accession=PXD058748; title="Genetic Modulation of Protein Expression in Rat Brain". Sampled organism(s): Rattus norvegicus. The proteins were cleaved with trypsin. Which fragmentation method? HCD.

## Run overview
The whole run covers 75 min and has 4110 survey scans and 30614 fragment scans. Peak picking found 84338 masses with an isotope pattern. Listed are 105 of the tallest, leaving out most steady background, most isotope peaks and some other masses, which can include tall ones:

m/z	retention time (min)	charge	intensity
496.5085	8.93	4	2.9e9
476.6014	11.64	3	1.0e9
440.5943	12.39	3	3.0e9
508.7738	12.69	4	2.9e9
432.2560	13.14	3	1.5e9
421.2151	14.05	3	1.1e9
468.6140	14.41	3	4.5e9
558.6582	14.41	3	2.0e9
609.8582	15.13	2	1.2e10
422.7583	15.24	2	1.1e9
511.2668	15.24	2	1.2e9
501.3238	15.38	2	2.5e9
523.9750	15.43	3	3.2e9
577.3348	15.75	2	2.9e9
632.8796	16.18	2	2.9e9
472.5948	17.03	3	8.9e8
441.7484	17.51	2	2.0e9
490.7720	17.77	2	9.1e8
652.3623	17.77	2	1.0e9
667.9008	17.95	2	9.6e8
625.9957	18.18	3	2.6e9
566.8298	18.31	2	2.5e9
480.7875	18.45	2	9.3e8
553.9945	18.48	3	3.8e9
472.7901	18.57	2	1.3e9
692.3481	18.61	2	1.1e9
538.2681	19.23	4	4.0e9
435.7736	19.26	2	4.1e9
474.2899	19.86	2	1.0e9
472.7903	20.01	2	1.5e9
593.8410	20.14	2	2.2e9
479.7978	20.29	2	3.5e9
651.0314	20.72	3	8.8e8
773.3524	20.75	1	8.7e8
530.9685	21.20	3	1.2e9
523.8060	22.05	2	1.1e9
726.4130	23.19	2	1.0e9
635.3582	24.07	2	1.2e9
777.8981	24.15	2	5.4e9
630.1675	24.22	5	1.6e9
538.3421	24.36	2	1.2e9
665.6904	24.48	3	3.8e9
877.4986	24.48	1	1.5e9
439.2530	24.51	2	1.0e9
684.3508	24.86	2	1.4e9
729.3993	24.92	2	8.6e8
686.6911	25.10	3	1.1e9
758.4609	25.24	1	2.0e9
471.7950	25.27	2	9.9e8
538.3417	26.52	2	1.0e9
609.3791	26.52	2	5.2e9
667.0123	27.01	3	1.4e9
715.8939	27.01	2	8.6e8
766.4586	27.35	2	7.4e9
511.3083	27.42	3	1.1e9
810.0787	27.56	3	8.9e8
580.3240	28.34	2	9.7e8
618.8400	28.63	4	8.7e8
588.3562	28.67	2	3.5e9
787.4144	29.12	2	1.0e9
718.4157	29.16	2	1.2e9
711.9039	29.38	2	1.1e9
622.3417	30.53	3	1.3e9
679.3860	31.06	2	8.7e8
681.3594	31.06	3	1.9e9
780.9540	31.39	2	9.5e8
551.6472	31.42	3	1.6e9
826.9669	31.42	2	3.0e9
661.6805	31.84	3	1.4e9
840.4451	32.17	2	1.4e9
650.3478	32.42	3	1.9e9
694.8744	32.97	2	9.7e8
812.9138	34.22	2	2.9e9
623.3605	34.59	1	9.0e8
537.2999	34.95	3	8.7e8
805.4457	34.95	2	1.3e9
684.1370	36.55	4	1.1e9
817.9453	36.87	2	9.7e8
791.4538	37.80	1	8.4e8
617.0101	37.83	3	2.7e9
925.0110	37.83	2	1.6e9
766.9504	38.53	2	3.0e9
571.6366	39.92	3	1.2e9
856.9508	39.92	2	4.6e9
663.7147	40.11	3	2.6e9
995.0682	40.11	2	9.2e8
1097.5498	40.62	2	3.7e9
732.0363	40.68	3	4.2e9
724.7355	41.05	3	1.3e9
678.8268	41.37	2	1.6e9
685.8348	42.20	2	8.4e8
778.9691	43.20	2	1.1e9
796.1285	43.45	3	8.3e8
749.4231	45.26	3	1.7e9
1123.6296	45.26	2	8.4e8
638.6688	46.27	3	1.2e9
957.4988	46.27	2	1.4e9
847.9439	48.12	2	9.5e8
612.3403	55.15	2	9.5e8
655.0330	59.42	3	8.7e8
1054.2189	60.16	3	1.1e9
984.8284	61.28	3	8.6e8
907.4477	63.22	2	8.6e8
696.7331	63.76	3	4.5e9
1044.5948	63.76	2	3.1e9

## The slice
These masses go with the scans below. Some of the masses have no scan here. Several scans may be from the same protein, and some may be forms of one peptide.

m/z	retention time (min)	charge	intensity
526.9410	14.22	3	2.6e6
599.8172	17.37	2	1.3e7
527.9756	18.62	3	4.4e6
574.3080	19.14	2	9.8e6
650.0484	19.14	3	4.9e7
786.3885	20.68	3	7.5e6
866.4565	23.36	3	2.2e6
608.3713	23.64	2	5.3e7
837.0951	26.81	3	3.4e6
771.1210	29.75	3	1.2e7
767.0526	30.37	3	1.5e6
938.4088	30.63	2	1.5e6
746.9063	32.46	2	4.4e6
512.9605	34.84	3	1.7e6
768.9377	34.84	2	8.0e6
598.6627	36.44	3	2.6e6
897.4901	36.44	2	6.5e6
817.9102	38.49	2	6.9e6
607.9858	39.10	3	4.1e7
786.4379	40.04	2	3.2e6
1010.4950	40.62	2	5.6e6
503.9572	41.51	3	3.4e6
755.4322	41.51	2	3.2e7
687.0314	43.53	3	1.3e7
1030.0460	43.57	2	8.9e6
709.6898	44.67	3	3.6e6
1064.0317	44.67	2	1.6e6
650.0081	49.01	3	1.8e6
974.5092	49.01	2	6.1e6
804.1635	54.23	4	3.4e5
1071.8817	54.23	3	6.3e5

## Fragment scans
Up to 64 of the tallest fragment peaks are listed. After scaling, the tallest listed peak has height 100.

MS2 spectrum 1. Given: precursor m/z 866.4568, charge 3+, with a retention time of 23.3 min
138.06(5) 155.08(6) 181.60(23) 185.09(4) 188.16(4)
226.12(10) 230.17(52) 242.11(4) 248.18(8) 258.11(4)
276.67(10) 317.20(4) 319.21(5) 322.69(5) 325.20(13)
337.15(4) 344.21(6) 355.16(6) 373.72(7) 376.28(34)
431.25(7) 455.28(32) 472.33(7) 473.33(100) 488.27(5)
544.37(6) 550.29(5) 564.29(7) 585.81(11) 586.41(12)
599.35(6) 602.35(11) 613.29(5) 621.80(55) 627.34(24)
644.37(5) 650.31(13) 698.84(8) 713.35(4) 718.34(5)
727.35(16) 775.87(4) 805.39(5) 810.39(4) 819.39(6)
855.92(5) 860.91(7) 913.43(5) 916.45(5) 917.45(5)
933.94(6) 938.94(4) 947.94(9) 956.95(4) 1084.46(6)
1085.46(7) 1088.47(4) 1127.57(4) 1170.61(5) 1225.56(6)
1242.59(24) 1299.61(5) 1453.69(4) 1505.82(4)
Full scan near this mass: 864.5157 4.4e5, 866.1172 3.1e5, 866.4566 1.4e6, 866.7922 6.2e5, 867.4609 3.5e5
Peak assignments:
y1 +K[+229.1629]: 376.28
y2 +P: 473.33
y3 +I: 586.41
b1 +[+229.1629]-N: 344.21
b2 +S: 431.25
b3 +G: 488.27
b4 +R: 644.37
b4^2: 322.69
b8: 1127.57
b8^2: 564.29
b9 +D: 1242.59
b9^2: 621.80
b10 +G: 1299.61
b10^2: 650.31
b11^2 +P: 698.84
b12 +G: 1453.69
b12^2: 727.35
b13^2 +P: 775.87
b14^2 +S: 819.39
b16^2 +TS: 913.43
b17^2 +S: 956.95
b4-NH3: 627.34
b9-NH3: 1225.56
b9-NH3^2: 613.29
b12-H2O^2: 718.34
b14-H2O^2: 810.39
b15-H2O^2: 860.91
b17-H2O^2: 947.94
internal GP: 155.08
internal PS: 185.09
internal PQ: 226.12
internal GPS: 242.11
internal QE: 258.11
internal PQE-H2O: 337.15
internal PQE: 355.16
tag ion: 230.17
Interpretation: [+229.1629]-NSGRPQEEDGPGPSTSSVIPK[+229.1629]
Est. probability: 99%

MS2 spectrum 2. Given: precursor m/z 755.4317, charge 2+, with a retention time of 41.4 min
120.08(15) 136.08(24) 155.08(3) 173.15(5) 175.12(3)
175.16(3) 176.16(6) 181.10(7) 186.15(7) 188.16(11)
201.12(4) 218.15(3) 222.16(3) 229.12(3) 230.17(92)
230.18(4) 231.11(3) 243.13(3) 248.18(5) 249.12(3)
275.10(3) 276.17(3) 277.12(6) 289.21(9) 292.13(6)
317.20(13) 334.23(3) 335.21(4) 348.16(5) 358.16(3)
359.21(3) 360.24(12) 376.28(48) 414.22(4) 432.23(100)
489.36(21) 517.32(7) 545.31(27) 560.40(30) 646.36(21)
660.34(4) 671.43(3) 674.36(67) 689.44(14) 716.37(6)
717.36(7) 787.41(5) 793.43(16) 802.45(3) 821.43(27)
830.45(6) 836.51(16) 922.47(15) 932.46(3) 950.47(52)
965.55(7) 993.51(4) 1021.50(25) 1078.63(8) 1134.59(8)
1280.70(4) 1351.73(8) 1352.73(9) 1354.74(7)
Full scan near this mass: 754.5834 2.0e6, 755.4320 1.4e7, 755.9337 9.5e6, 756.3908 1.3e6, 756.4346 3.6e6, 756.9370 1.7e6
Peak assignments:
y1 +K[+229.1629]: 376.28
y2 +L: 489.36
y3 +A: 560.40
y4 +E: 689.44
y5 +F: 836.51
y6 +E: 965.55
y7 +L: 1078.63
b1 +[+229.1629]-S: 317.20
b2 +D: 432.23
b3 +L: 545.31
b4 +E: 674.36
b5 +F: 821.43
b6 +E: 950.47
b7 +A: 1021.50
b8 +L: 1134.59
y4-H2O: 671.43
b2-H2O: 414.22
b6-H2O: 932.46
a1: 289.21
a3: 517.32
a4: 646.36
a5: 793.43
a6: 922.47
a7: 993.51
internal DL-CO: 201.12
internal DL: 229.12
internal LE: 243.13
internal EF-CO: 249.12
internal EF: 277.12
internal FEA: 348.16
internal DLE: 358.16
imm F: 120.08
tag ion: 230.17
Interpretation: [+229.1629]-SDLEFEALK[+229.1629]
Est. probability: 99%

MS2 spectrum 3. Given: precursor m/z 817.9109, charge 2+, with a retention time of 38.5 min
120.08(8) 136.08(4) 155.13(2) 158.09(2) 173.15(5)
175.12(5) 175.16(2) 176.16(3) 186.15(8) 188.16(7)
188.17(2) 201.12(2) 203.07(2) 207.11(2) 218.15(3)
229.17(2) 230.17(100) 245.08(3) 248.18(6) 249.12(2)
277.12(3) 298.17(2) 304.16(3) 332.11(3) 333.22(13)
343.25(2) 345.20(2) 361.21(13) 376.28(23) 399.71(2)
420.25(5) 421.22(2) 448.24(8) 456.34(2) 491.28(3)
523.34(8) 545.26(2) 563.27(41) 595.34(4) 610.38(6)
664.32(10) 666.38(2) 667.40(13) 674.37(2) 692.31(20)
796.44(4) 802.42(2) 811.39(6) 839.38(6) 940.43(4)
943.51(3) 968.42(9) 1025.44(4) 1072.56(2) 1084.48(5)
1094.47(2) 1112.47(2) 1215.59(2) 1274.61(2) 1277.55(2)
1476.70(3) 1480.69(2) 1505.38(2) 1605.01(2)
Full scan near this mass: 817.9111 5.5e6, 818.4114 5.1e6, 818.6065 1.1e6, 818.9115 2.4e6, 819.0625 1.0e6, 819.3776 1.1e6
Peak assignments:
y1 +K[+229.1629]: 376.28
y2 +F: 523.34
y3 +S: 610.38
y4 +G: 667.40
y5 +E: 796.44
y6 +F: 943.51
y7 +E: 1072.56
y9 +SD: 1274.61
b1 +[+229.1629]-M: 361.21
b2 +S: 448.24
b3 +D: 563.27
b4 +E: 692.31
b5 +F: 839.38
b6 +E: 968.42
b7 +G: 1025.44
b8 +S: 1112.47
b3-H2O: 545.26
b8-H2O: 1094.47
a1: 333.22
a2: 420.25
a4: 664.32
a5: 811.39
a6: 940.43
a8: 1084.48
internal SD: 203.07
internal DE: 245.08
internal EF-CO: 249.12
internal EF: 277.12
internal SDE: 332.11
imm F: 120.08
tag ion: 230.17
Interpretation: [+229.1629]-MSDEFEGSFK[+229.1629]
Est. probability: 99%

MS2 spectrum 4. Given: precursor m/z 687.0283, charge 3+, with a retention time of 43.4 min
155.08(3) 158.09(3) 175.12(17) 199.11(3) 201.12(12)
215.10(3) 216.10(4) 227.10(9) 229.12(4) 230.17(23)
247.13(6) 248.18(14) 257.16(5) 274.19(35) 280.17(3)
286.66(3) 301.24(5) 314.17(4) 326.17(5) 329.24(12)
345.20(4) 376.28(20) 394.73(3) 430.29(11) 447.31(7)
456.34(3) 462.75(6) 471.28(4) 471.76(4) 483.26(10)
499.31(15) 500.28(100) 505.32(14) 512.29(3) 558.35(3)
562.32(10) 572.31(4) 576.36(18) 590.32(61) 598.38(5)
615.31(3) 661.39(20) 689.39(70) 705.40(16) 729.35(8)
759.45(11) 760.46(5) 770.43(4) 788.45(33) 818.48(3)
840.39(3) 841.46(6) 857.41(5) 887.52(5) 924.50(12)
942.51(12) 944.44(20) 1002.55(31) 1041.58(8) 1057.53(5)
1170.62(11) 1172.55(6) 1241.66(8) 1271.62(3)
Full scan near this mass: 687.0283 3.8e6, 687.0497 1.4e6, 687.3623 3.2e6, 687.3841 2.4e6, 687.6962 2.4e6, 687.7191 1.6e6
Peak assignments:
y1 +R: 175.12
y2 +V: 274.19
y4 +PE: 500.28
y5 +D: 615.31
y6 +N: 729.35
y7 +Q: 857.41
y8 +S: 944.44
y9 +I: 1057.53
y10 +D: 1172.55
y11 +V: 1271.62
b1 +[+229.1629]-V: 329.24
b2 +T: 430.29
b3 +C[+57.0215]: 590.32
b4 +V: 689.39
b5 +V: 788.45
b6 +V: 887.52
b7 +D: 1002.55
y1-NH3: 158.09
y2-NH3: 257.16
y4-NH3: 483.26
y7-NH3: 840.39
b3-H2O: 572.31
a1: 301.24
a3: 562.32
a4: 661.39
a5: 760.46
internal PE-CO: 199.11
internal IS: 201.12
internal VD: 215.10
internal SQ: 216.10
internal PE: 227.10
internal DI: 229.12
internal VVD: 314.17
internal PEV: 326.17
tag ion: 230.17
Interpretation: [+229.1629]-VTC[+57.0215]VVVDISQNDPEVR
Est. probability: 99%

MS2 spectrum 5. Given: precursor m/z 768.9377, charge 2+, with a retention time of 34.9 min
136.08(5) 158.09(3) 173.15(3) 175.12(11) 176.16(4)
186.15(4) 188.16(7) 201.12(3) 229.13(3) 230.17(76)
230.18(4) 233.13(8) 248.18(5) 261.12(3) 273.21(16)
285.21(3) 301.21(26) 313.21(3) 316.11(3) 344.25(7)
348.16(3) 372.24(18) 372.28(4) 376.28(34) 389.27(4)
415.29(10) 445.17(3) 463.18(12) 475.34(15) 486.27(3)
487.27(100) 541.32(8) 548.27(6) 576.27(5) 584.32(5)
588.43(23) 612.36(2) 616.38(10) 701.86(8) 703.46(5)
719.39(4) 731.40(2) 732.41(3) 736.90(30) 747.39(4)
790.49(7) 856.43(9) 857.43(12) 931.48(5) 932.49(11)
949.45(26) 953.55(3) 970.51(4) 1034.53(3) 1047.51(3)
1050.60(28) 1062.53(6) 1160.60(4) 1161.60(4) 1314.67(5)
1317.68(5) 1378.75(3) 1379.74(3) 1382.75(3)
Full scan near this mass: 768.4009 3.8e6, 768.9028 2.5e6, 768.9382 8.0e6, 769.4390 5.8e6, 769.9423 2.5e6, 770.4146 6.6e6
Peak assignments:
y1 +K[+229.1629]: 376.28
y2 +V: 475.34
y3 +L: 588.43
y4 +D: 703.46
y5 +S: 790.49
y6 +Y: 953.55
y7 +P: 1050.60
b1 +[+229.1629]-A: 301.21
b2 +A: 372.24
b3 +D: 487.27
b4 +P: 584.32
b5 +Y: 747.39
b7 +SD: 949.45
b8 +L: 1062.53
b9 +V: 1161.60
a1: 273.21
a2: 344.25
a5: 719.39
internal PY-CO: 233.13
internal PY: 261.12
internal PYS: 348.16
internal DPYS: 463.18
internal PYSDL: 576.27
imm Y: 136.08
tag ion: 230.17
Interpretation: [+229.1629]-AADPYSDLVK[+229.1629]
Est. probability: 99%

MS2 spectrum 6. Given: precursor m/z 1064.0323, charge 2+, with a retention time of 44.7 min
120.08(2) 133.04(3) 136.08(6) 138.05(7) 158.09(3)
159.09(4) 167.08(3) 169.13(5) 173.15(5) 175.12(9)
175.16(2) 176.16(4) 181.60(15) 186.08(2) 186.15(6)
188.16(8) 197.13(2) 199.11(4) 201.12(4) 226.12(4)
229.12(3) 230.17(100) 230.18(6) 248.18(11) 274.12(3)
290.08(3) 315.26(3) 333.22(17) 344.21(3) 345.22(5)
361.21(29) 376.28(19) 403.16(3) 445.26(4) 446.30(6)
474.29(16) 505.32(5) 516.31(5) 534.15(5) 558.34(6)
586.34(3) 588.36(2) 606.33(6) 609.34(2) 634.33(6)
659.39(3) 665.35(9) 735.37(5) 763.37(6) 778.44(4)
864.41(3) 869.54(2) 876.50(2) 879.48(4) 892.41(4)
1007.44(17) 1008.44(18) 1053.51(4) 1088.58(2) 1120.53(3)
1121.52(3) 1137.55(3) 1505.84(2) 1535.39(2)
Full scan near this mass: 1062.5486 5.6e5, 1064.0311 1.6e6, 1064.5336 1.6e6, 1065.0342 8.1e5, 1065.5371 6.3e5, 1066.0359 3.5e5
Peak assignments:
y1 +K[+229.1629]: 376.28
y2 +E: 505.32
y3 +C[+57.0215]: 665.35
y4 +L: 778.44
y5 +T: 879.48
b1 +[+229.1629]-M: 361.21
b2 +L: 474.29
b3 +C[+57.0215]: 634.33
b4 +E: 763.37
b5 +E: 892.41
b6 +D: 1007.44
b7 +L: 1120.53
a1: 333.22
a2: 446.30
a3: 606.33
a4: 735.37
a5: 864.41
internal LC[+57.0215]E: 403.16
internal C[+57.0215]EED: 534.15
imm C(cam): 133.04
tag ion: 230.17
b6 isotope: 1008.44
Interpretation: [+229.1629]-MLC[+57.0215]EEDLQTLC[+57.0215]EK[+229.1629]
Est. probability: 99%

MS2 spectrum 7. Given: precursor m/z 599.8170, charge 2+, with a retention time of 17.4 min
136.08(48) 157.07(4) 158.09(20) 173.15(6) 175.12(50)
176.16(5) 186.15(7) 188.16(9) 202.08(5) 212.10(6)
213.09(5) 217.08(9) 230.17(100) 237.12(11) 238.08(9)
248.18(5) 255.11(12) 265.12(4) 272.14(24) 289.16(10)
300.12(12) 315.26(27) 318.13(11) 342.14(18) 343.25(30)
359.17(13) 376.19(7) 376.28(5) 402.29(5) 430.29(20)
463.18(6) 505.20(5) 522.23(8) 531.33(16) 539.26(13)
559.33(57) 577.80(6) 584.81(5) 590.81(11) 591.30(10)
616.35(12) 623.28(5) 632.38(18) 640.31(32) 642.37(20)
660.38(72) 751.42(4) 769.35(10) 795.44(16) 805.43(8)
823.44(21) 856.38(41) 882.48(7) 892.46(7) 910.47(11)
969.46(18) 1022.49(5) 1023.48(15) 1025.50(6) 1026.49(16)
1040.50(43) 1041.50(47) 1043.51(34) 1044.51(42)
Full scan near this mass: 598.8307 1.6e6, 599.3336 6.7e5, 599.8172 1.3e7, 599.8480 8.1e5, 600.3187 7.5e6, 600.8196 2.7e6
Peak assignments:
y1 +R: 175.12
y2 +N: 289.16
y3 +S: 376.19
y4 +Y: 539.26
y5 +T: 640.31
y6 +E: 769.35
y7 +S: 856.38
b1 +[+229.1629]-L: 343.25
b2 +S: 430.29
b3 +E: 559.33
b4 +T: 660.38
b5 +Y: 823.44
b6 +S: 910.47
y1-NH3: 158.09
y2-NH3: 272.14
y3-NH3: 359.17
y4-NH3: 522.23
y5-NH3: 623.28
b4-H2O: 642.37
b5-H2O: 805.43
b6-H2O: 892.46
a1: 315.26
a2: 402.29
a3: 531.33
a4: 632.38
a5: 795.44
a6: 882.48
parent-H2O^2: 590.81
parent-NH3^2: 591.30
internal SN: 202.08
internal SE: 217.08
internal TY-CO: 237.12
internal TY: 265.12
internal SET-H2O: 300.12
internal SET: 318.13
imm Y: 136.08
tag ion: 230.17
Interpretation: [+229.1629]-LSETYSNR
Est. probability: 99%

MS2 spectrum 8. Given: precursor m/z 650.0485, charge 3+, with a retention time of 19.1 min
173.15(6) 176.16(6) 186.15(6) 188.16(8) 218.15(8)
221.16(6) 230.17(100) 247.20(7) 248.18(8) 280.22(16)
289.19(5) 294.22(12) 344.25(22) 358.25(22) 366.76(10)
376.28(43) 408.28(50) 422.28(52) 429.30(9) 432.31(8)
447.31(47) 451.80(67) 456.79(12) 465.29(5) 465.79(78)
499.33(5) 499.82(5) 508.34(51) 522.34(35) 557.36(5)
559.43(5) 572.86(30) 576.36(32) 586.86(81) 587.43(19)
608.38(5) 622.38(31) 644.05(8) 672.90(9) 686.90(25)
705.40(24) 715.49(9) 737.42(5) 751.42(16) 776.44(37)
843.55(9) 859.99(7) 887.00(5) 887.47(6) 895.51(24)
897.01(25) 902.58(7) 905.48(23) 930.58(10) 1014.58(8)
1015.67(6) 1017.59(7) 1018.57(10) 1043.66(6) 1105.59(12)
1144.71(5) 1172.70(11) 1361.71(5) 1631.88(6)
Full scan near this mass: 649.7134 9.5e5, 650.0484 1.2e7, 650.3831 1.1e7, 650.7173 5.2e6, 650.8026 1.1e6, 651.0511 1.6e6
Peak assignments:
y1 +K[+229.1629]: 376.28
y2 +A: 447.31
y3 +E: 576.36
y4 +E: 705.40
y5 +A: 776.44
y6 +E: 905.48
y7 +L: 1018.57
y8 +S: 1105.59
y10 +QQ: 1361.71
b1 +[+229.1629]-K[+229.1629]: 587.43
b1^2: 294.22
b2 +Q: 715.49
b2^2: 358.25
b3 +Q: 843.55
b3^2: 422.28
b4 +S: 930.58
b4^2: 465.79
b5 +L: 1043.66
b5^2: 522.34
b6 +E: 1172.70
b6^2: 586.86
b7^2 +A: 622.38
b8^2 +E: 686.90
b9^2 +E: 751.42
y2-H2O: 429.30
y6-H2O: 887.47
b4-H2O^2: 456.79
a1: 559.43
a4: 902.58
a5: 1015.67
a6: 1144.71
parent-H2O^3: 644.05
tag ion: 230.17
Interpretation: [+229.1629]-K[+229.1629]QQSLEAEEAK[+229.1629]
Est. probability: 99%

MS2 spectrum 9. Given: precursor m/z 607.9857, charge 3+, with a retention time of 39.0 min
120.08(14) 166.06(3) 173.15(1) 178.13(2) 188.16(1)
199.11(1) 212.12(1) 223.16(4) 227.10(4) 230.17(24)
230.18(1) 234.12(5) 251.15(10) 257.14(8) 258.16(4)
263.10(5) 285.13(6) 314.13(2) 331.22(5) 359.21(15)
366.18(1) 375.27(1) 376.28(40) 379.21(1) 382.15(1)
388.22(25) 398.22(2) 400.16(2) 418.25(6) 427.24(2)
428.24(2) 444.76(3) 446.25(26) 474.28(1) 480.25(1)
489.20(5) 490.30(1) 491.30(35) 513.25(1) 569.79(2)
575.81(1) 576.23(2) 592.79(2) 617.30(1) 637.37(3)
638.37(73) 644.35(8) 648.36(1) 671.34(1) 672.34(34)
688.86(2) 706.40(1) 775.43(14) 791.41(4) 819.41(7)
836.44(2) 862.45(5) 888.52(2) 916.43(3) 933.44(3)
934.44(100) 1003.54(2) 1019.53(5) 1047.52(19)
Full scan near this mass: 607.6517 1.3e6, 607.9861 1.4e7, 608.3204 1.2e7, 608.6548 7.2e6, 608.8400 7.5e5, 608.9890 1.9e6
Peak assignments:
y1 +K[+229.1629]: 376.28
y2 +D: 491.30
y3 +F: 638.37
y4 +H: 775.43
y4^2: 388.22
y5 +L: 888.52
y5^2: 444.76
y6 +D: 1003.54
y7^2 +F: 575.81
y9^2 +PE: 688.86
b1 +[+229.1629]-E: 359.21
b2 +S: 446.25
b4 +PE: 672.34
b5 +F: 819.41
b6 +D: 934.44
b7 +L: 1047.52
b8^2 +H: 592.79
y2-NH3: 474.28
y4-H2O^2: 379.21
b2-H2O: 428.24
b6-H2O: 916.43
a1: 331.22
a2: 418.25
a4: 644.35
a5: 791.41
a7: 1019.53
internal PE-CO: 199.11
internal LH-CO: 223.16
internal PE: 227.10
internal LH: 251.15
internal HF-CO: 257.14
internal FD: 263.10
internal HF: 285.13
internal SPE: 314.13
internal DLH: 366.18
internal LHF: 398.22
internal HFD: 400.16
internal PEFD: 489.20
internal FDLH: 513.25
imm F: 120.08
tag ion: 230.17
Interpretation: [+229.1629]-ESPEFDLHFDK[+229.1629]
Est. probability: 99%

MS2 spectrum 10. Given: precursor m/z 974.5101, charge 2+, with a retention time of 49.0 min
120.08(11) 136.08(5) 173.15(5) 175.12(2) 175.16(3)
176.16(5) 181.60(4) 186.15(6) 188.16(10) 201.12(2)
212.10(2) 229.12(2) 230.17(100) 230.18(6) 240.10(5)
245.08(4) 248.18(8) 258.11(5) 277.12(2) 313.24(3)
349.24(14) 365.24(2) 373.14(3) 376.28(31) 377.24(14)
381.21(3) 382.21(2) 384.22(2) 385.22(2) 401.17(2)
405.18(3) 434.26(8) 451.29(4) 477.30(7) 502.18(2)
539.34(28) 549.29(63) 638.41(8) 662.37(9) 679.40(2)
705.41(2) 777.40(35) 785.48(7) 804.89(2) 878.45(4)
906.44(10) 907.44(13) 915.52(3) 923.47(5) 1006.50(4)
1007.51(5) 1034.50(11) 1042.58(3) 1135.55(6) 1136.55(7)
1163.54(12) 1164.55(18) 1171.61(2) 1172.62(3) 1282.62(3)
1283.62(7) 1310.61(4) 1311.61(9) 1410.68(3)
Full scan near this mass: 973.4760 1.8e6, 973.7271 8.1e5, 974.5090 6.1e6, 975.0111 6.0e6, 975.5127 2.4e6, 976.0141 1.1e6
Peak assignments:
y1 +K[+229.1629]: 376.28
y2 +Y: 539.34
y3 +V: 638.41
y4 +F: 785.48
y6 +QE: 1042.58
y7 +E: 1171.61
b1 +[+229.1629]-F: 377.24
b2 +G: 434.26
b3 +D: 549.29
b4 +L: 662.37
b5 +D: 777.40
b6 +E: 906.44
b7 +Q: 1034.50
b8 +E: 1163.54
b9 +F: 1310.61
a1: 349.24
a6: 878.45
a7: 1006.50
a8: 1135.55
a9: 1282.62
internal DL-CO: 201.12
internal DL: 229.12
internal EQ-H2O: 240.10
internal DE: 245.08
internal EQ: 258.11
internal EF: 277.12
internal DEQ: 373.14
internal GDLD: 401.17
internal QEF: 405.18
internal DEQE: 502.18
imm F: 120.08
imm Y: 136.08
tag ion: 230.17
a7 isotope: 1007.51
a8 isotope: 1136.55
Interpretation: [+229.1629]-FGDLDEQEFVYK[+229.1629]
Est. probability: 99%

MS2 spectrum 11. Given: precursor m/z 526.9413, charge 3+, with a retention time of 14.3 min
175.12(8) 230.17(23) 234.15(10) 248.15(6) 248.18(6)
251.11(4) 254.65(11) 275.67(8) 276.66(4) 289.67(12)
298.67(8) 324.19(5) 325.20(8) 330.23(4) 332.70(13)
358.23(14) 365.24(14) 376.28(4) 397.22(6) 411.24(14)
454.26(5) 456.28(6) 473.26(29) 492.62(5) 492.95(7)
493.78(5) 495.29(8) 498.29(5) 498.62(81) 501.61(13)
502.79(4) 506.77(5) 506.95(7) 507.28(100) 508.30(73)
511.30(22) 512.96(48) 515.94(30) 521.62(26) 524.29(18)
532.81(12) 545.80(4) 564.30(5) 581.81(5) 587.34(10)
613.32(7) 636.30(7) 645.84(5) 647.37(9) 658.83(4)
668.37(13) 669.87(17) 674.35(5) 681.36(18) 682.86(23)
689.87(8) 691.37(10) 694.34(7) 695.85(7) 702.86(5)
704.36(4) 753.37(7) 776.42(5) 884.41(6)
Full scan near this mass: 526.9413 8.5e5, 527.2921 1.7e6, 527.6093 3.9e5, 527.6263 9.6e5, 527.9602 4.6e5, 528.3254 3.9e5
Peak assignments:
y1 +R: 175.12
y6: 636.30
y8 +TF: 884.41
b1 +[+229.1629]-Q: 358.23
b2 +H: 495.29
b2^2: 248.15
b3^2 +T: 298.67
b11^2: 702.86
b3-H2O^2: 289.67
b7-H2O^2: 506.77
b11-NH3^2: 694.34
a1: 330.23
tag ion: 230.17
Interpretation: [+229.1629]-QHTVTFSAESSR
Est. probability: 90%

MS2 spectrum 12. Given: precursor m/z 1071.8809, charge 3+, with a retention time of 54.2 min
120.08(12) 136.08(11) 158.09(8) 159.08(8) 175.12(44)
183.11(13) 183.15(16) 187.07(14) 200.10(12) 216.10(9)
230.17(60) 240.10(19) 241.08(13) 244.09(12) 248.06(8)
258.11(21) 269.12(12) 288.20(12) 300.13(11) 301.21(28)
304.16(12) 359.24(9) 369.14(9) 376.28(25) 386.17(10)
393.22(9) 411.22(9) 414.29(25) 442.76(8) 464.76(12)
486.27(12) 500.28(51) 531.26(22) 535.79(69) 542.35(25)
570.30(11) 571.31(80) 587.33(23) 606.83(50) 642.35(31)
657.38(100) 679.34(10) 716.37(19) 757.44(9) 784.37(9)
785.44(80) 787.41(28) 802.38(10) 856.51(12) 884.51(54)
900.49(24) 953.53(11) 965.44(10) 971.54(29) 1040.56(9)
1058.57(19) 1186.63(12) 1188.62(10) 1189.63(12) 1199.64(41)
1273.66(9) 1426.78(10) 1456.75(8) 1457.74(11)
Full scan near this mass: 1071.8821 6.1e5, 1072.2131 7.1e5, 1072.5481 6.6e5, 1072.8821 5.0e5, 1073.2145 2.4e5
Peak assignments:
y1 +R: 175.12
y2 +L: 288.20
y3 +A: 359.24
y5 +NN: 587.33
y6 +E: 716.37
y7 +A: 787.41
y8 +L: 900.49
y11 +EGL: 1199.64
y13 +QV: 1426.78
b1 +[+229.1629]-A: 301.21
b2 +L: 414.29
b3 +Q: 542.35
b4 +D: 657.38
b5 +Q: 785.44
b6 +V: 884.51
b7 +S: 971.54
b8 +S: 1058.57
b9 +Q: 1186.63
b10 +S: 1273.66
y1-NH3: 158.09
y5-NH3: 570.30
b7-H2O: 953.53
b8-H2O: 1040.56
a5: 757.44
a6: 856.51
internal SA: 159.08
internal AD: 187.07
internal AQ: 200.10
internal SQ: 216.10
internal QE-H2O: 240.10
internal QD: 244.09
internal QE: 258.11
internal NNA: 300.13
internal QEQ: 386.17
tag ion: 230.17
Interpretation: [+229.1629]-ALQDQVSSQSADAQEQVEGLLAENNALR
Est. probability: 99%

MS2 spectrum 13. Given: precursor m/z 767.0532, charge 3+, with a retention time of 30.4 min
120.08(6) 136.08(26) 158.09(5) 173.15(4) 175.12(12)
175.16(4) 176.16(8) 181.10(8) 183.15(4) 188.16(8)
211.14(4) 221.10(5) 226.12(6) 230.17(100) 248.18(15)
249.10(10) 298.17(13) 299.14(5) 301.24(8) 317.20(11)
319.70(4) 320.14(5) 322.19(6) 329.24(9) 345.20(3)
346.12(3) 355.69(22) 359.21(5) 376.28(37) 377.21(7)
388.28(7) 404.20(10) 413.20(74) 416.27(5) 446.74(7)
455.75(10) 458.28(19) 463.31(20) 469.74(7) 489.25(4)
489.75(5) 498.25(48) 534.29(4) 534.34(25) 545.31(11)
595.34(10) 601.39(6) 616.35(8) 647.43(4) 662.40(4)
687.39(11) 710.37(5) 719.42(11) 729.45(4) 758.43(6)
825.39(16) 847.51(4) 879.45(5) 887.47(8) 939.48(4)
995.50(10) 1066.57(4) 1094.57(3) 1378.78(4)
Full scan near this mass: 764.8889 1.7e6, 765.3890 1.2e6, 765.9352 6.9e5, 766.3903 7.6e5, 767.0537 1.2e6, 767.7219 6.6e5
Peak assignments:
y1 +K[+229.1629]: 376.28
y2 +S: 463.31
y3 +A: 534.34
y4 +Q: 662.40
y5 +G: 719.42
y6 +C[+57.0215]: 879.45
b1 +[+229.1629]-V: 329.24
b2 +E: 458.28
b3 +H: 595.34
b3^2: 298.17
b4 +D: 710.37
b4^2: 355.69
b5 +D: 825.39
b5^2: 413.20
b6^2 +L: 469.74
b7 +G: 995.50
b7^2: 498.25
b8 +V: 1094.57
b5-H2O^2: 404.20
b7-H2O^2: 489.25
a1: 301.24
a8: 1066.57
internal C[+57.0215]GQ: 346.12
imm Y: 136.08
tag ion: 230.17
b7-H2O^2 isotope: 489.75
Interpretation: [+229.1629]-VEHDDLGVYYC[+57.0215]GQASK[+229.1629]
Est. probability: 99%
Probable co-eluting peptide: [+229.1629]-SVEAAAELSAK[+229.1629] [z=2] - b2 416.27, b3 545.31, b4 616.35, y4 647.43, b5 687.39, b6 758.43, y6 847.51, b7 887.47

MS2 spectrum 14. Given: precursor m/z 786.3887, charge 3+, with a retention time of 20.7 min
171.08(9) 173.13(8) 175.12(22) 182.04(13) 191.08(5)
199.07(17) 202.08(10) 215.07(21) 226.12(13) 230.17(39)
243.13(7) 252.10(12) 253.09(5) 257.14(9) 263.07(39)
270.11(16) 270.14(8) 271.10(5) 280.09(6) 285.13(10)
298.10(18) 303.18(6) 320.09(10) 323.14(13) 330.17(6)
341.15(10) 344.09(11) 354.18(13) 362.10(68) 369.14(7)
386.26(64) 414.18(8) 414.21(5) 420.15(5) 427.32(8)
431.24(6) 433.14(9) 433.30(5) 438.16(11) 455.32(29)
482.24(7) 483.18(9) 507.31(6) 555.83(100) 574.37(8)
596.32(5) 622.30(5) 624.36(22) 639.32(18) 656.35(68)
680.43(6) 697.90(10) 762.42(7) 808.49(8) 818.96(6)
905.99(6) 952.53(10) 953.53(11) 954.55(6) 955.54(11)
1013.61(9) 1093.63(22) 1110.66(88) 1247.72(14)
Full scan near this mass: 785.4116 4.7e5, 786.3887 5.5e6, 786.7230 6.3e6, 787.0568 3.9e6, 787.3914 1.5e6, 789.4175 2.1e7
Peak assignments:
y1 +R: 175.12
y2 +Q: 303.18
y3 +Q: 431.24
y5 +PQ: 656.35
y6 +K[+229.1629]: 1013.61
y6^2: 507.31
y7 +P: 1110.66
y7^2: 555.83
y8 +H: 1247.72
y8^2: 624.36
y9^2 +F: 697.90
y10^2 +E: 762.42
y11^2 +I: 818.96
y13^2 +SS: 905.99
b2 +[+42.0106]-GD: 215.07
b3 +M[+15.9949]: 362.10
b4 +A: 433.14
y3-NH3: 414.21
y5-NH3: 639.32
y7-NH3: 1093.63
b3-CH4SO: 298.10
b3-H2O: 344.09
b4-CH4SO: 369.14
b5-CH4SO: 483.18
internal NS: 202.08
internal PQ: 226.12
internal IE: 243.13
internal FH-CO: 257.14
internal DM[+15.9949]: 263.07
internal FH: 285.13
internal SIE: 330.17
internal PQQ: 354.18
internal EFH: 414.18
internal M[+15.9949]ANS: 420.15
internal PK[+229.1629]-CO: 427.32
internal PK[+229.1629]: 455.32
internal PQQQ: 482.24
internal PK[+229.1629]PQ: 680.43
internal PK[+229.1629]PQQ: 808.49
tag ion: 230.17
Interpretation: [+42.0106]-GDM[+15.9949]ANSSIEFHPK[+229.1629]PQQQR
Est. probability: 99%

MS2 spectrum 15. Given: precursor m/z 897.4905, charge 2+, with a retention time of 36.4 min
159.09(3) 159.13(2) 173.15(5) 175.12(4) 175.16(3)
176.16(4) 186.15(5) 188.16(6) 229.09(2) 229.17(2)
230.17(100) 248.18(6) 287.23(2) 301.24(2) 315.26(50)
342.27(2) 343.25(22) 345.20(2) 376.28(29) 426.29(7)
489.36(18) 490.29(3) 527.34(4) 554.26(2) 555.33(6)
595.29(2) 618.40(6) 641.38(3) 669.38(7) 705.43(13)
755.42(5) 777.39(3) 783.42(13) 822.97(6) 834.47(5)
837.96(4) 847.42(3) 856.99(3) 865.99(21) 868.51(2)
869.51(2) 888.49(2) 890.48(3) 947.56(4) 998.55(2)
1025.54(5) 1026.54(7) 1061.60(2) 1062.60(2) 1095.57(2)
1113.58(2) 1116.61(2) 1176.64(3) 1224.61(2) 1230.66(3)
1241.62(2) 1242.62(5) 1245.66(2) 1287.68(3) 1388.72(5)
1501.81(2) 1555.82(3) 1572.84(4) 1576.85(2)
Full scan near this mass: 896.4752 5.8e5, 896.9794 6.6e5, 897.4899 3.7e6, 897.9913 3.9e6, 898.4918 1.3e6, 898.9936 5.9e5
Peak assignments:
y1 +K[+229.1629]: 376.28
y2 +L: 489.36
y3 +E: 618.40
y4 +S: 705.43
y5 +E: 834.47
y6 +L: 947.56
y7 +N: 1061.60
b1 +[+229.1629]-I: 343.25
b2 +M[+15.9949]: 490.29
b5 +ENN: 847.42
b2-CH4SO: 426.29
b3-CH4SO: 555.33
b4-CH4SO: 669.38
b5-CH4SO: 783.42
b7-CH4SO: 1025.54
b9-CH4SO: 1241.62
a1: 315.26
parent-H2O^2: 888.49
tag ion: 230.17
y7 isotope: 1062.60
Interpretation: [+229.1629]-IM[+15.9949]ENNLESELK[+229.1629]
Est. probability: 99%

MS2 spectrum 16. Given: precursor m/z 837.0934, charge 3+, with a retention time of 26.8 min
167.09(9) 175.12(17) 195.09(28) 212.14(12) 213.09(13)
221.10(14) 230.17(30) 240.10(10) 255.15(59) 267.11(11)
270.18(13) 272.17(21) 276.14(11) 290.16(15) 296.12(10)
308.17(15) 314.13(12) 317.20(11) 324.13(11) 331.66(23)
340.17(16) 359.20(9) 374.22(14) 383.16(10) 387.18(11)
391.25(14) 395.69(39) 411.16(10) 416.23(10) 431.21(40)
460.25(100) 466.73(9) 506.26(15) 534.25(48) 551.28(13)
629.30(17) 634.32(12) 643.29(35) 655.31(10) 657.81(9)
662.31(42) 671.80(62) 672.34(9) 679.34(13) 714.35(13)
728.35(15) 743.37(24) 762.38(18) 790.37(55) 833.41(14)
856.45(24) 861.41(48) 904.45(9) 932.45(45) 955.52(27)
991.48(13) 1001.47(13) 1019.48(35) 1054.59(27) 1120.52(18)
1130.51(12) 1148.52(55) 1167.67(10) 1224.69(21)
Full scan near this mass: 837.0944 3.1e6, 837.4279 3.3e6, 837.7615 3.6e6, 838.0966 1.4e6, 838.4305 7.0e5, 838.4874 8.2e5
Peak assignments:
y1 +R: 175.12
y2 +P: 272.17
y3 +S: 359.20
y4 +T: 460.25
y6 +PD: 672.34
y7 +A: 743.37
y8 +I: 856.45
y9 +V: 955.52
y10 +V: 1054.59
y11 +L: 1167.67
y12 +G: 1224.69
b1 +[+229.1629]-S: 317.20
b2 +G: 374.22
b3 +C[+57.0215]: 534.25
b4 +Q: 662.31
b5 +Q: 790.37
b6 +A: 861.41
b7 +A: 932.45
b8 +S: 1019.48
b9 +E: 1148.52
b10^2 +H: 643.29
b11^2 +G: 671.80
b12^2 +L: 728.35
y2-NH3: 255.15
y6-NH3: 655.31
b8-H2O: 1001.47
b9-H2O: 1130.51
a3: 506.26
a4: 634.32
a5: 762.38
a6: 833.41
a7: 904.45
a8: 991.48
a9: 1120.52
internal HG-CO: 167.09
internal HG: 195.09
internal PD: 213.09
internal EH: 267.11
internal GLV: 270.18
internal PDT-H2O: 296.12
internal HGL: 308.17
internal PDT: 314.13
internal EHG: 324.13
internal SEHG: 411.16
tag ion: 230.17
Interpretation: [+229.1629]-SGC[+57.0215]QQAASEHGLVVIAPDTSPR
Est. probability: 99%

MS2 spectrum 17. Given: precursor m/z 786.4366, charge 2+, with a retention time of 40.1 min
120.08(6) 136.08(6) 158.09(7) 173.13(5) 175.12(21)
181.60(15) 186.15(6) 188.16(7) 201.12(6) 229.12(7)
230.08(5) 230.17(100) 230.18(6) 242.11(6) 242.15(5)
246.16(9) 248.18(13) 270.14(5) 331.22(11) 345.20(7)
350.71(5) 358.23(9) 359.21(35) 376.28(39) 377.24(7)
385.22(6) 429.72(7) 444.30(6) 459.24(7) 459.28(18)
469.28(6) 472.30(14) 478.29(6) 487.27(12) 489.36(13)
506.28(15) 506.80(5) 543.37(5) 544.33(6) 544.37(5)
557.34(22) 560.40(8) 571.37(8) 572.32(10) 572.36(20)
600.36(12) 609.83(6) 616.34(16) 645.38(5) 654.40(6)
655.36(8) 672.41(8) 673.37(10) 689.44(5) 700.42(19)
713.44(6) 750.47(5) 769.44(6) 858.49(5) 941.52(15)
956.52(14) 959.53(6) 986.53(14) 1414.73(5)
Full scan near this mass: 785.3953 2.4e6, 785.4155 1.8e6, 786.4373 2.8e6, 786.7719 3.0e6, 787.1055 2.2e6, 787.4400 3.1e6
Peak assignments:
y1 +R: 175.12
y2 +A: 246.16
y5 +LQE: 616.34
b1 +[+229.1629]-E: 359.21
b2 +Q: 487.27
b3 +L: 600.36
b4 +I: 713.44
b6 +QD: 956.52
y1-NH3: 158.09
a1: 331.22
a2: 459.28
a3: 572.36
tag ion: 230.17
Interpretation: [+229.1629]-EQLIQDLQEAR
Est. probability: 99%

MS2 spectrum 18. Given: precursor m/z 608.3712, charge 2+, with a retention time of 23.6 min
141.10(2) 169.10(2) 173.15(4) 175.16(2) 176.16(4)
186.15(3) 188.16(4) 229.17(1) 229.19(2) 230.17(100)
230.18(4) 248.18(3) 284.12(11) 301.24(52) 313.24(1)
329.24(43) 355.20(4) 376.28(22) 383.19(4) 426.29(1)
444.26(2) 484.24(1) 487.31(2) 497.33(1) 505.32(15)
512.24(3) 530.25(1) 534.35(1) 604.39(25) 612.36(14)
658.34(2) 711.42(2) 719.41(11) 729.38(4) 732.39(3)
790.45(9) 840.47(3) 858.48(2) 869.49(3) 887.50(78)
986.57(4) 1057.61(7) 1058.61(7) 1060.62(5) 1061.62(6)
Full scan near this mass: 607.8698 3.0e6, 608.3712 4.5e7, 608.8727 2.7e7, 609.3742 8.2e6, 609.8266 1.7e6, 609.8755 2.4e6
Peak assignments:
y1 +K[+229.1629]: 376.28
y2 +E: 505.32
y3 +V: 604.39
y4 +D: 719.41
y5 +A: 790.45
y6 +P: 887.50
y6^2: 444.26
b1 +[+229.1629]-V: 329.24
b2 +P: 426.29
b3 +A: 497.33
b4 +D: 612.36
b5 +V: 711.42
b6 +E: 840.47
y2-H2O: 487.31
y6-H2O: 869.49
a1: 301.24
internal PA-CO: 141.10
internal PA: 169.10
internal PAD: 284.12
internal PADV: 383.19
internal PADVE: 512.24
tag ion: 230.17
Interpretation: [+229.1629]-VPADVEK[+229.1629]
Est. probability: 99%

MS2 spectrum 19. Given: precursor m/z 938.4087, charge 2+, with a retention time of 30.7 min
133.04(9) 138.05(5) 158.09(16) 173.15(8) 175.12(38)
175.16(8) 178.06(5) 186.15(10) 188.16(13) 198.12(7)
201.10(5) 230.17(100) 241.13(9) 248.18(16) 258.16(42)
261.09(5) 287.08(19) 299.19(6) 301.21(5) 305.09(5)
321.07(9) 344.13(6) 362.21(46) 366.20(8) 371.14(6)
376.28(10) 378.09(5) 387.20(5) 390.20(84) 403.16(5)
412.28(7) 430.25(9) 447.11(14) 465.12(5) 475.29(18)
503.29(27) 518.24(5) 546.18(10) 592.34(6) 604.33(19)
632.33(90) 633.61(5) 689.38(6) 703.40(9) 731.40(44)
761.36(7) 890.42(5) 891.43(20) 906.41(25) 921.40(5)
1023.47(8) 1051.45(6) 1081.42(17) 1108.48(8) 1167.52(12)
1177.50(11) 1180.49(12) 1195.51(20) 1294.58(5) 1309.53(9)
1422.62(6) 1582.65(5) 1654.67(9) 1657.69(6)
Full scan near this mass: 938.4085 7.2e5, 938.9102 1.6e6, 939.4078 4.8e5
Peak assignments:
y1 +R: 175.12
b1 +[+229.1629]-C[+57.0215]: 390.20
b2 +I: 503.29
b3 +E: 632.33
b4 +V: 731.40
b5 +C[+57.0215]: 891.43
b6 +C[+57.0215]: 1051.45
b7 +G: 1108.48
b8 +S: 1195.51
b9 +V: 1294.58
y1-NH3: 158.09
y4-CH4SO: 518.24
y7-CH4SO: 761.36
y8-CH4SO: 921.40
y9-CH4SO: 1081.42
y10-CH4SO: 1180.49
y11-CH4SO: 1309.53
y12-CH4SO: 1422.62
b8-H2O: 1177.50
a1: 362.21
a2: 475.29
a3: 604.33
a4: 703.40
a6: 1023.47
a8: 1167.52
parent-CH4SO^2: 906.41
internal EM: 261.09
internal C[+57.0215]GS-H2O: 287.08
internal C[+57.0215]GS: 305.09
internal C[+57.0215]C[+57.0215]: 321.07
internal C[+57.0215]C[+57.0215]G: 378.09
internal C[+57.0215]C[+57.0215]GS: 465.12
imm C(cam): 133.04
tag ion: 230.17
Interpretation: [+229.1629]-C[+57.0215]IEVC[+57.0215]C[+57.0215]GSVM[+15.9949]EMR
Est. probability: 65%
Close rivals: [+229.1629]-C[+57.0215]IEVC[+57.0215]C[+57.0215]GSVMEM[+15.9949]R 30%
The site of the modification is ambiguous.

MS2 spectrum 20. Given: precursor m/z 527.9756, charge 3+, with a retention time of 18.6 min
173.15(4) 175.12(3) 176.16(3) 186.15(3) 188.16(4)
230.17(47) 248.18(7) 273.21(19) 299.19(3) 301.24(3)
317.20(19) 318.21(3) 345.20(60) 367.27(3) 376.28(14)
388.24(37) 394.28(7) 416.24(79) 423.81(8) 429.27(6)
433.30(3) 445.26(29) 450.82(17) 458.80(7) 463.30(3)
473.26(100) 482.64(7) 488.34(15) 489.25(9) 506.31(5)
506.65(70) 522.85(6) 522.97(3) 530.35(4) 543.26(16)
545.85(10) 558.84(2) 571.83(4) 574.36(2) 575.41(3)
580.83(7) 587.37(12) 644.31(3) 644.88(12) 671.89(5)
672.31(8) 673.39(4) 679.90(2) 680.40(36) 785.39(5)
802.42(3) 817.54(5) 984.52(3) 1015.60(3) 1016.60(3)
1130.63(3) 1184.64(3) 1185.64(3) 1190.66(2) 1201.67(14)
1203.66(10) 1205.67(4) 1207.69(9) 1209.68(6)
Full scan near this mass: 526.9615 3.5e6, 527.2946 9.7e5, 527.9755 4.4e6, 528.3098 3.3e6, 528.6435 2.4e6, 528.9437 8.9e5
Peak assignments:
y1 +K[+229.1629]: 376.28
y2^2 +K[+229.1629]: 367.27
y3^2 +L: 423.81
y4^2 +E: 488.34
y5^2 +D: 545.85
b1 +[+229.1629]-D: 345.20
b3-CH4SO: 543.26
b4-CH4SO: 672.31
b5-CH4SO: 785.39
a1: 317.20
parent-CH4SO^3: 506.65
tag ion: 230.17
Interpretation: [+229.1629]-DM[+15.9949]DELK[+229.1629]K[+229.1629]
Est. probability: 99%

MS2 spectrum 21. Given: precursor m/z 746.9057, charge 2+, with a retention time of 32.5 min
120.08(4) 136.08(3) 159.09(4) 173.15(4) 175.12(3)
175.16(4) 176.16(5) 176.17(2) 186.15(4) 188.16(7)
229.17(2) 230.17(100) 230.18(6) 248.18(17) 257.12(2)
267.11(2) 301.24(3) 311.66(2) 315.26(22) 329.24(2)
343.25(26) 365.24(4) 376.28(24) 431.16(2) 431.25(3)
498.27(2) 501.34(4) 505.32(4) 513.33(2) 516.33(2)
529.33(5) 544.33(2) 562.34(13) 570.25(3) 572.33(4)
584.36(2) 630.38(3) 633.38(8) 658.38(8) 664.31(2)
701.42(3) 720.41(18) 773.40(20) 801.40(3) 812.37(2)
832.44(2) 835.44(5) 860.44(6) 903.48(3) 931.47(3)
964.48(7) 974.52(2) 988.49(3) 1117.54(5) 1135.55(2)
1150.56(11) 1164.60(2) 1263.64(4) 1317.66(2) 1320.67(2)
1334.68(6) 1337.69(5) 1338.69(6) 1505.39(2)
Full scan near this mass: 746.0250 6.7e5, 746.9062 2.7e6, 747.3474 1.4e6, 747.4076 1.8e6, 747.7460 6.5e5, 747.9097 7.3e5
Peak assignments:
y1 +K[+229.1629]: 376.28
y2 +E: 505.32
y3 +G: 562.34
y4 +A: 633.38
y5 +S: 720.41
y6 +D: 835.44
y7 +E: 964.48
y8 +W: 1150.56
b1 +[+229.1629]-L: 343.25
b2 +W: 529.33
b3 +E: 658.38
b4 +D: 773.40
b5 +S: 860.44
b6 +A: 931.47
b7 +G: 988.49
b8 +E: 1117.54
y3-H2O: 544.33
a1: 315.26
a2: 501.34
a3: 630.38
a5: 832.44
a6: 903.48
internal WED: 431.16
imm W: 159.09
tag ion: 230.17
Interpretation: [+229.1629]-LWEDSAGEK[+229.1629]
Est. probability: 99%

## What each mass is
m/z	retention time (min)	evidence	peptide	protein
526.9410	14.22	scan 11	[+229.1629]-QHTVTFSAESSR	Dock7
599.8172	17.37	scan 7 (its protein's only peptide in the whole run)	[+229.1629]-LSETYSNR	Coq6 (rests on one peptide)
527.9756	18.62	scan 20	[+229.1629]-DM[+15.9949]DELK[+229.1629]K[+229.1629]	Atp1a1
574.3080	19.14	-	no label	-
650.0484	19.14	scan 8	[+229.1629]-K[+229.1629]QQSLEAEEAK[+229.1629]	Dbn1
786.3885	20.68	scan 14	[+42.0106]-GDM[+15.9949]ANSSIEFHPK[+229.1629]PQQQR	Atp2b3
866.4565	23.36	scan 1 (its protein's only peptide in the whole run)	[+229.1629]-NSGRPQEEDGPGPSTSSVIPK[+229.1629]	Selenos (rests on one peptide)
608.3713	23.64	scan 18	[+229.1629]-VPADVEK[+229.1629]	Snx30
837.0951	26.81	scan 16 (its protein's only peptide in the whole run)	[+229.1629]-SGC[+57.0215]QQAASEHGLVVIAPDTSPR	Esd (rests on one peptide)
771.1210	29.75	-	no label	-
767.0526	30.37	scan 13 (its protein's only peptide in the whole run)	[+229.1629]-VEHDDLGVYYC[+57.0215]GQASK[+229.1629]	Ig-like domain-containing protein (A0ABK0LDV7) (rests on one peptide)
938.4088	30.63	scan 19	[+229.1629]-C[+57.0215]IEVC[+57.0215]C[+57.0215]GSVM[+15.9949]EMR (site uncertain)	Atp1a1
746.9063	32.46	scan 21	[+229.1629]-LWEDSAGEK[+229.1629]	Protein polybromo-1 (A6KG07)
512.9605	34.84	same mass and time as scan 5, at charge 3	[+229.1629]-AADPYSDLVK[+229.1629]	a variant or close relative of Cnnm2
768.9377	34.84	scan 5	[+229.1629]-AADPYSDLVK[+229.1629]	a variant or close relative of Cnnm2
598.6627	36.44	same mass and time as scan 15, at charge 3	[+229.1629]-IM[+15.9949]ENNLESELK[+229.1629]	Dock7
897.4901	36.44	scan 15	[+229.1629]-IM[+15.9949]ENNLESELK[+229.1629]	Dock7
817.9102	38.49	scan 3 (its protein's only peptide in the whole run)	[+229.1629]-MSDEFEGSFK[+229.1629]	Bad (rests on one peptide)
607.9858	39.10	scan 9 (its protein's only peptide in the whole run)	[+229.1629]-ESPEFDLHFDK[+229.1629]	Exoc1 (rests on one peptide)
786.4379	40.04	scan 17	[+229.1629]-EQLIQDLQEAR	Gripap1
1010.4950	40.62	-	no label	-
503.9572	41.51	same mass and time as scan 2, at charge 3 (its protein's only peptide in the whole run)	[+229.1629]-SDLEFEALK[+229.1629]	Wdr44 (rests on one peptide)
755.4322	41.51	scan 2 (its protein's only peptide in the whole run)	[+229.1629]-SDLEFEALK[+229.1629]	Wdr44 (rests on one peptide)
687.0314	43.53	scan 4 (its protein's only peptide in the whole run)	[+229.1629]-VTC[+57.0215]VVVDISQNDPEVR	LOC367586 protein (Q5BJZ2) (rests on one peptide)
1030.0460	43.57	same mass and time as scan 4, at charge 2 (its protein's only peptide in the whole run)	[+229.1629]-VTC[+57.0215]VVVDISQNDPEVR	LOC367586 protein (Q5BJZ2) (rests on one peptide)
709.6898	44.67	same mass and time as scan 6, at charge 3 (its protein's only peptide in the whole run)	[+229.1629]-MLC[+57.0215]EEDLQTLC[+57.0215]EK[+229.1629]	Zhx3 (rests on one peptide)
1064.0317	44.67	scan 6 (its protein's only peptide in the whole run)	[+229.1629]-MLC[+57.0215]EEDLQTLC[+57.0215]EK[+229.1629]	Zhx3 (rests on one peptide)
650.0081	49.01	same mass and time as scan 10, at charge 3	[+229.1629]-FGDLDEQEFVYK[+229.1629]	Dock7
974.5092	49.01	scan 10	[+229.1629]-FGDLDEQEFVYK[+229.1629]	Dock7
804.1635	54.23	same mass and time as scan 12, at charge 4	[+229.1629]-ALQDQVSSQSADAQEQVEGLLAENNALR	Gripap1
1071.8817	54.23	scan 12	[+229.1629]-ALQDQVSSQSADAQEQVEGLLAENNALR	Gripap1

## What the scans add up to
- Scans 10, 11 and 15: 3 peptides of Dedicator of cytokinesis 7 (Dock7, A0A8I6ACL2). These scans cover residues 761-771, 1315-1326 and 1843-1854 of its 2131 residues.
- Scans 12 and 17: 2 peptides of GRIP1-associated protein 1 (Gripap1, Q9JHZ4). These scans cover residues 308-335 and 409-419 of its 837 residues.
- Scans 19 and 20: 2 peptides of Sodium/potassium-transporting ATPase subunit alpha-1 (Atp1a1, P06685). These scans cover residues 31-37 and 459-471 of its 1023 residues.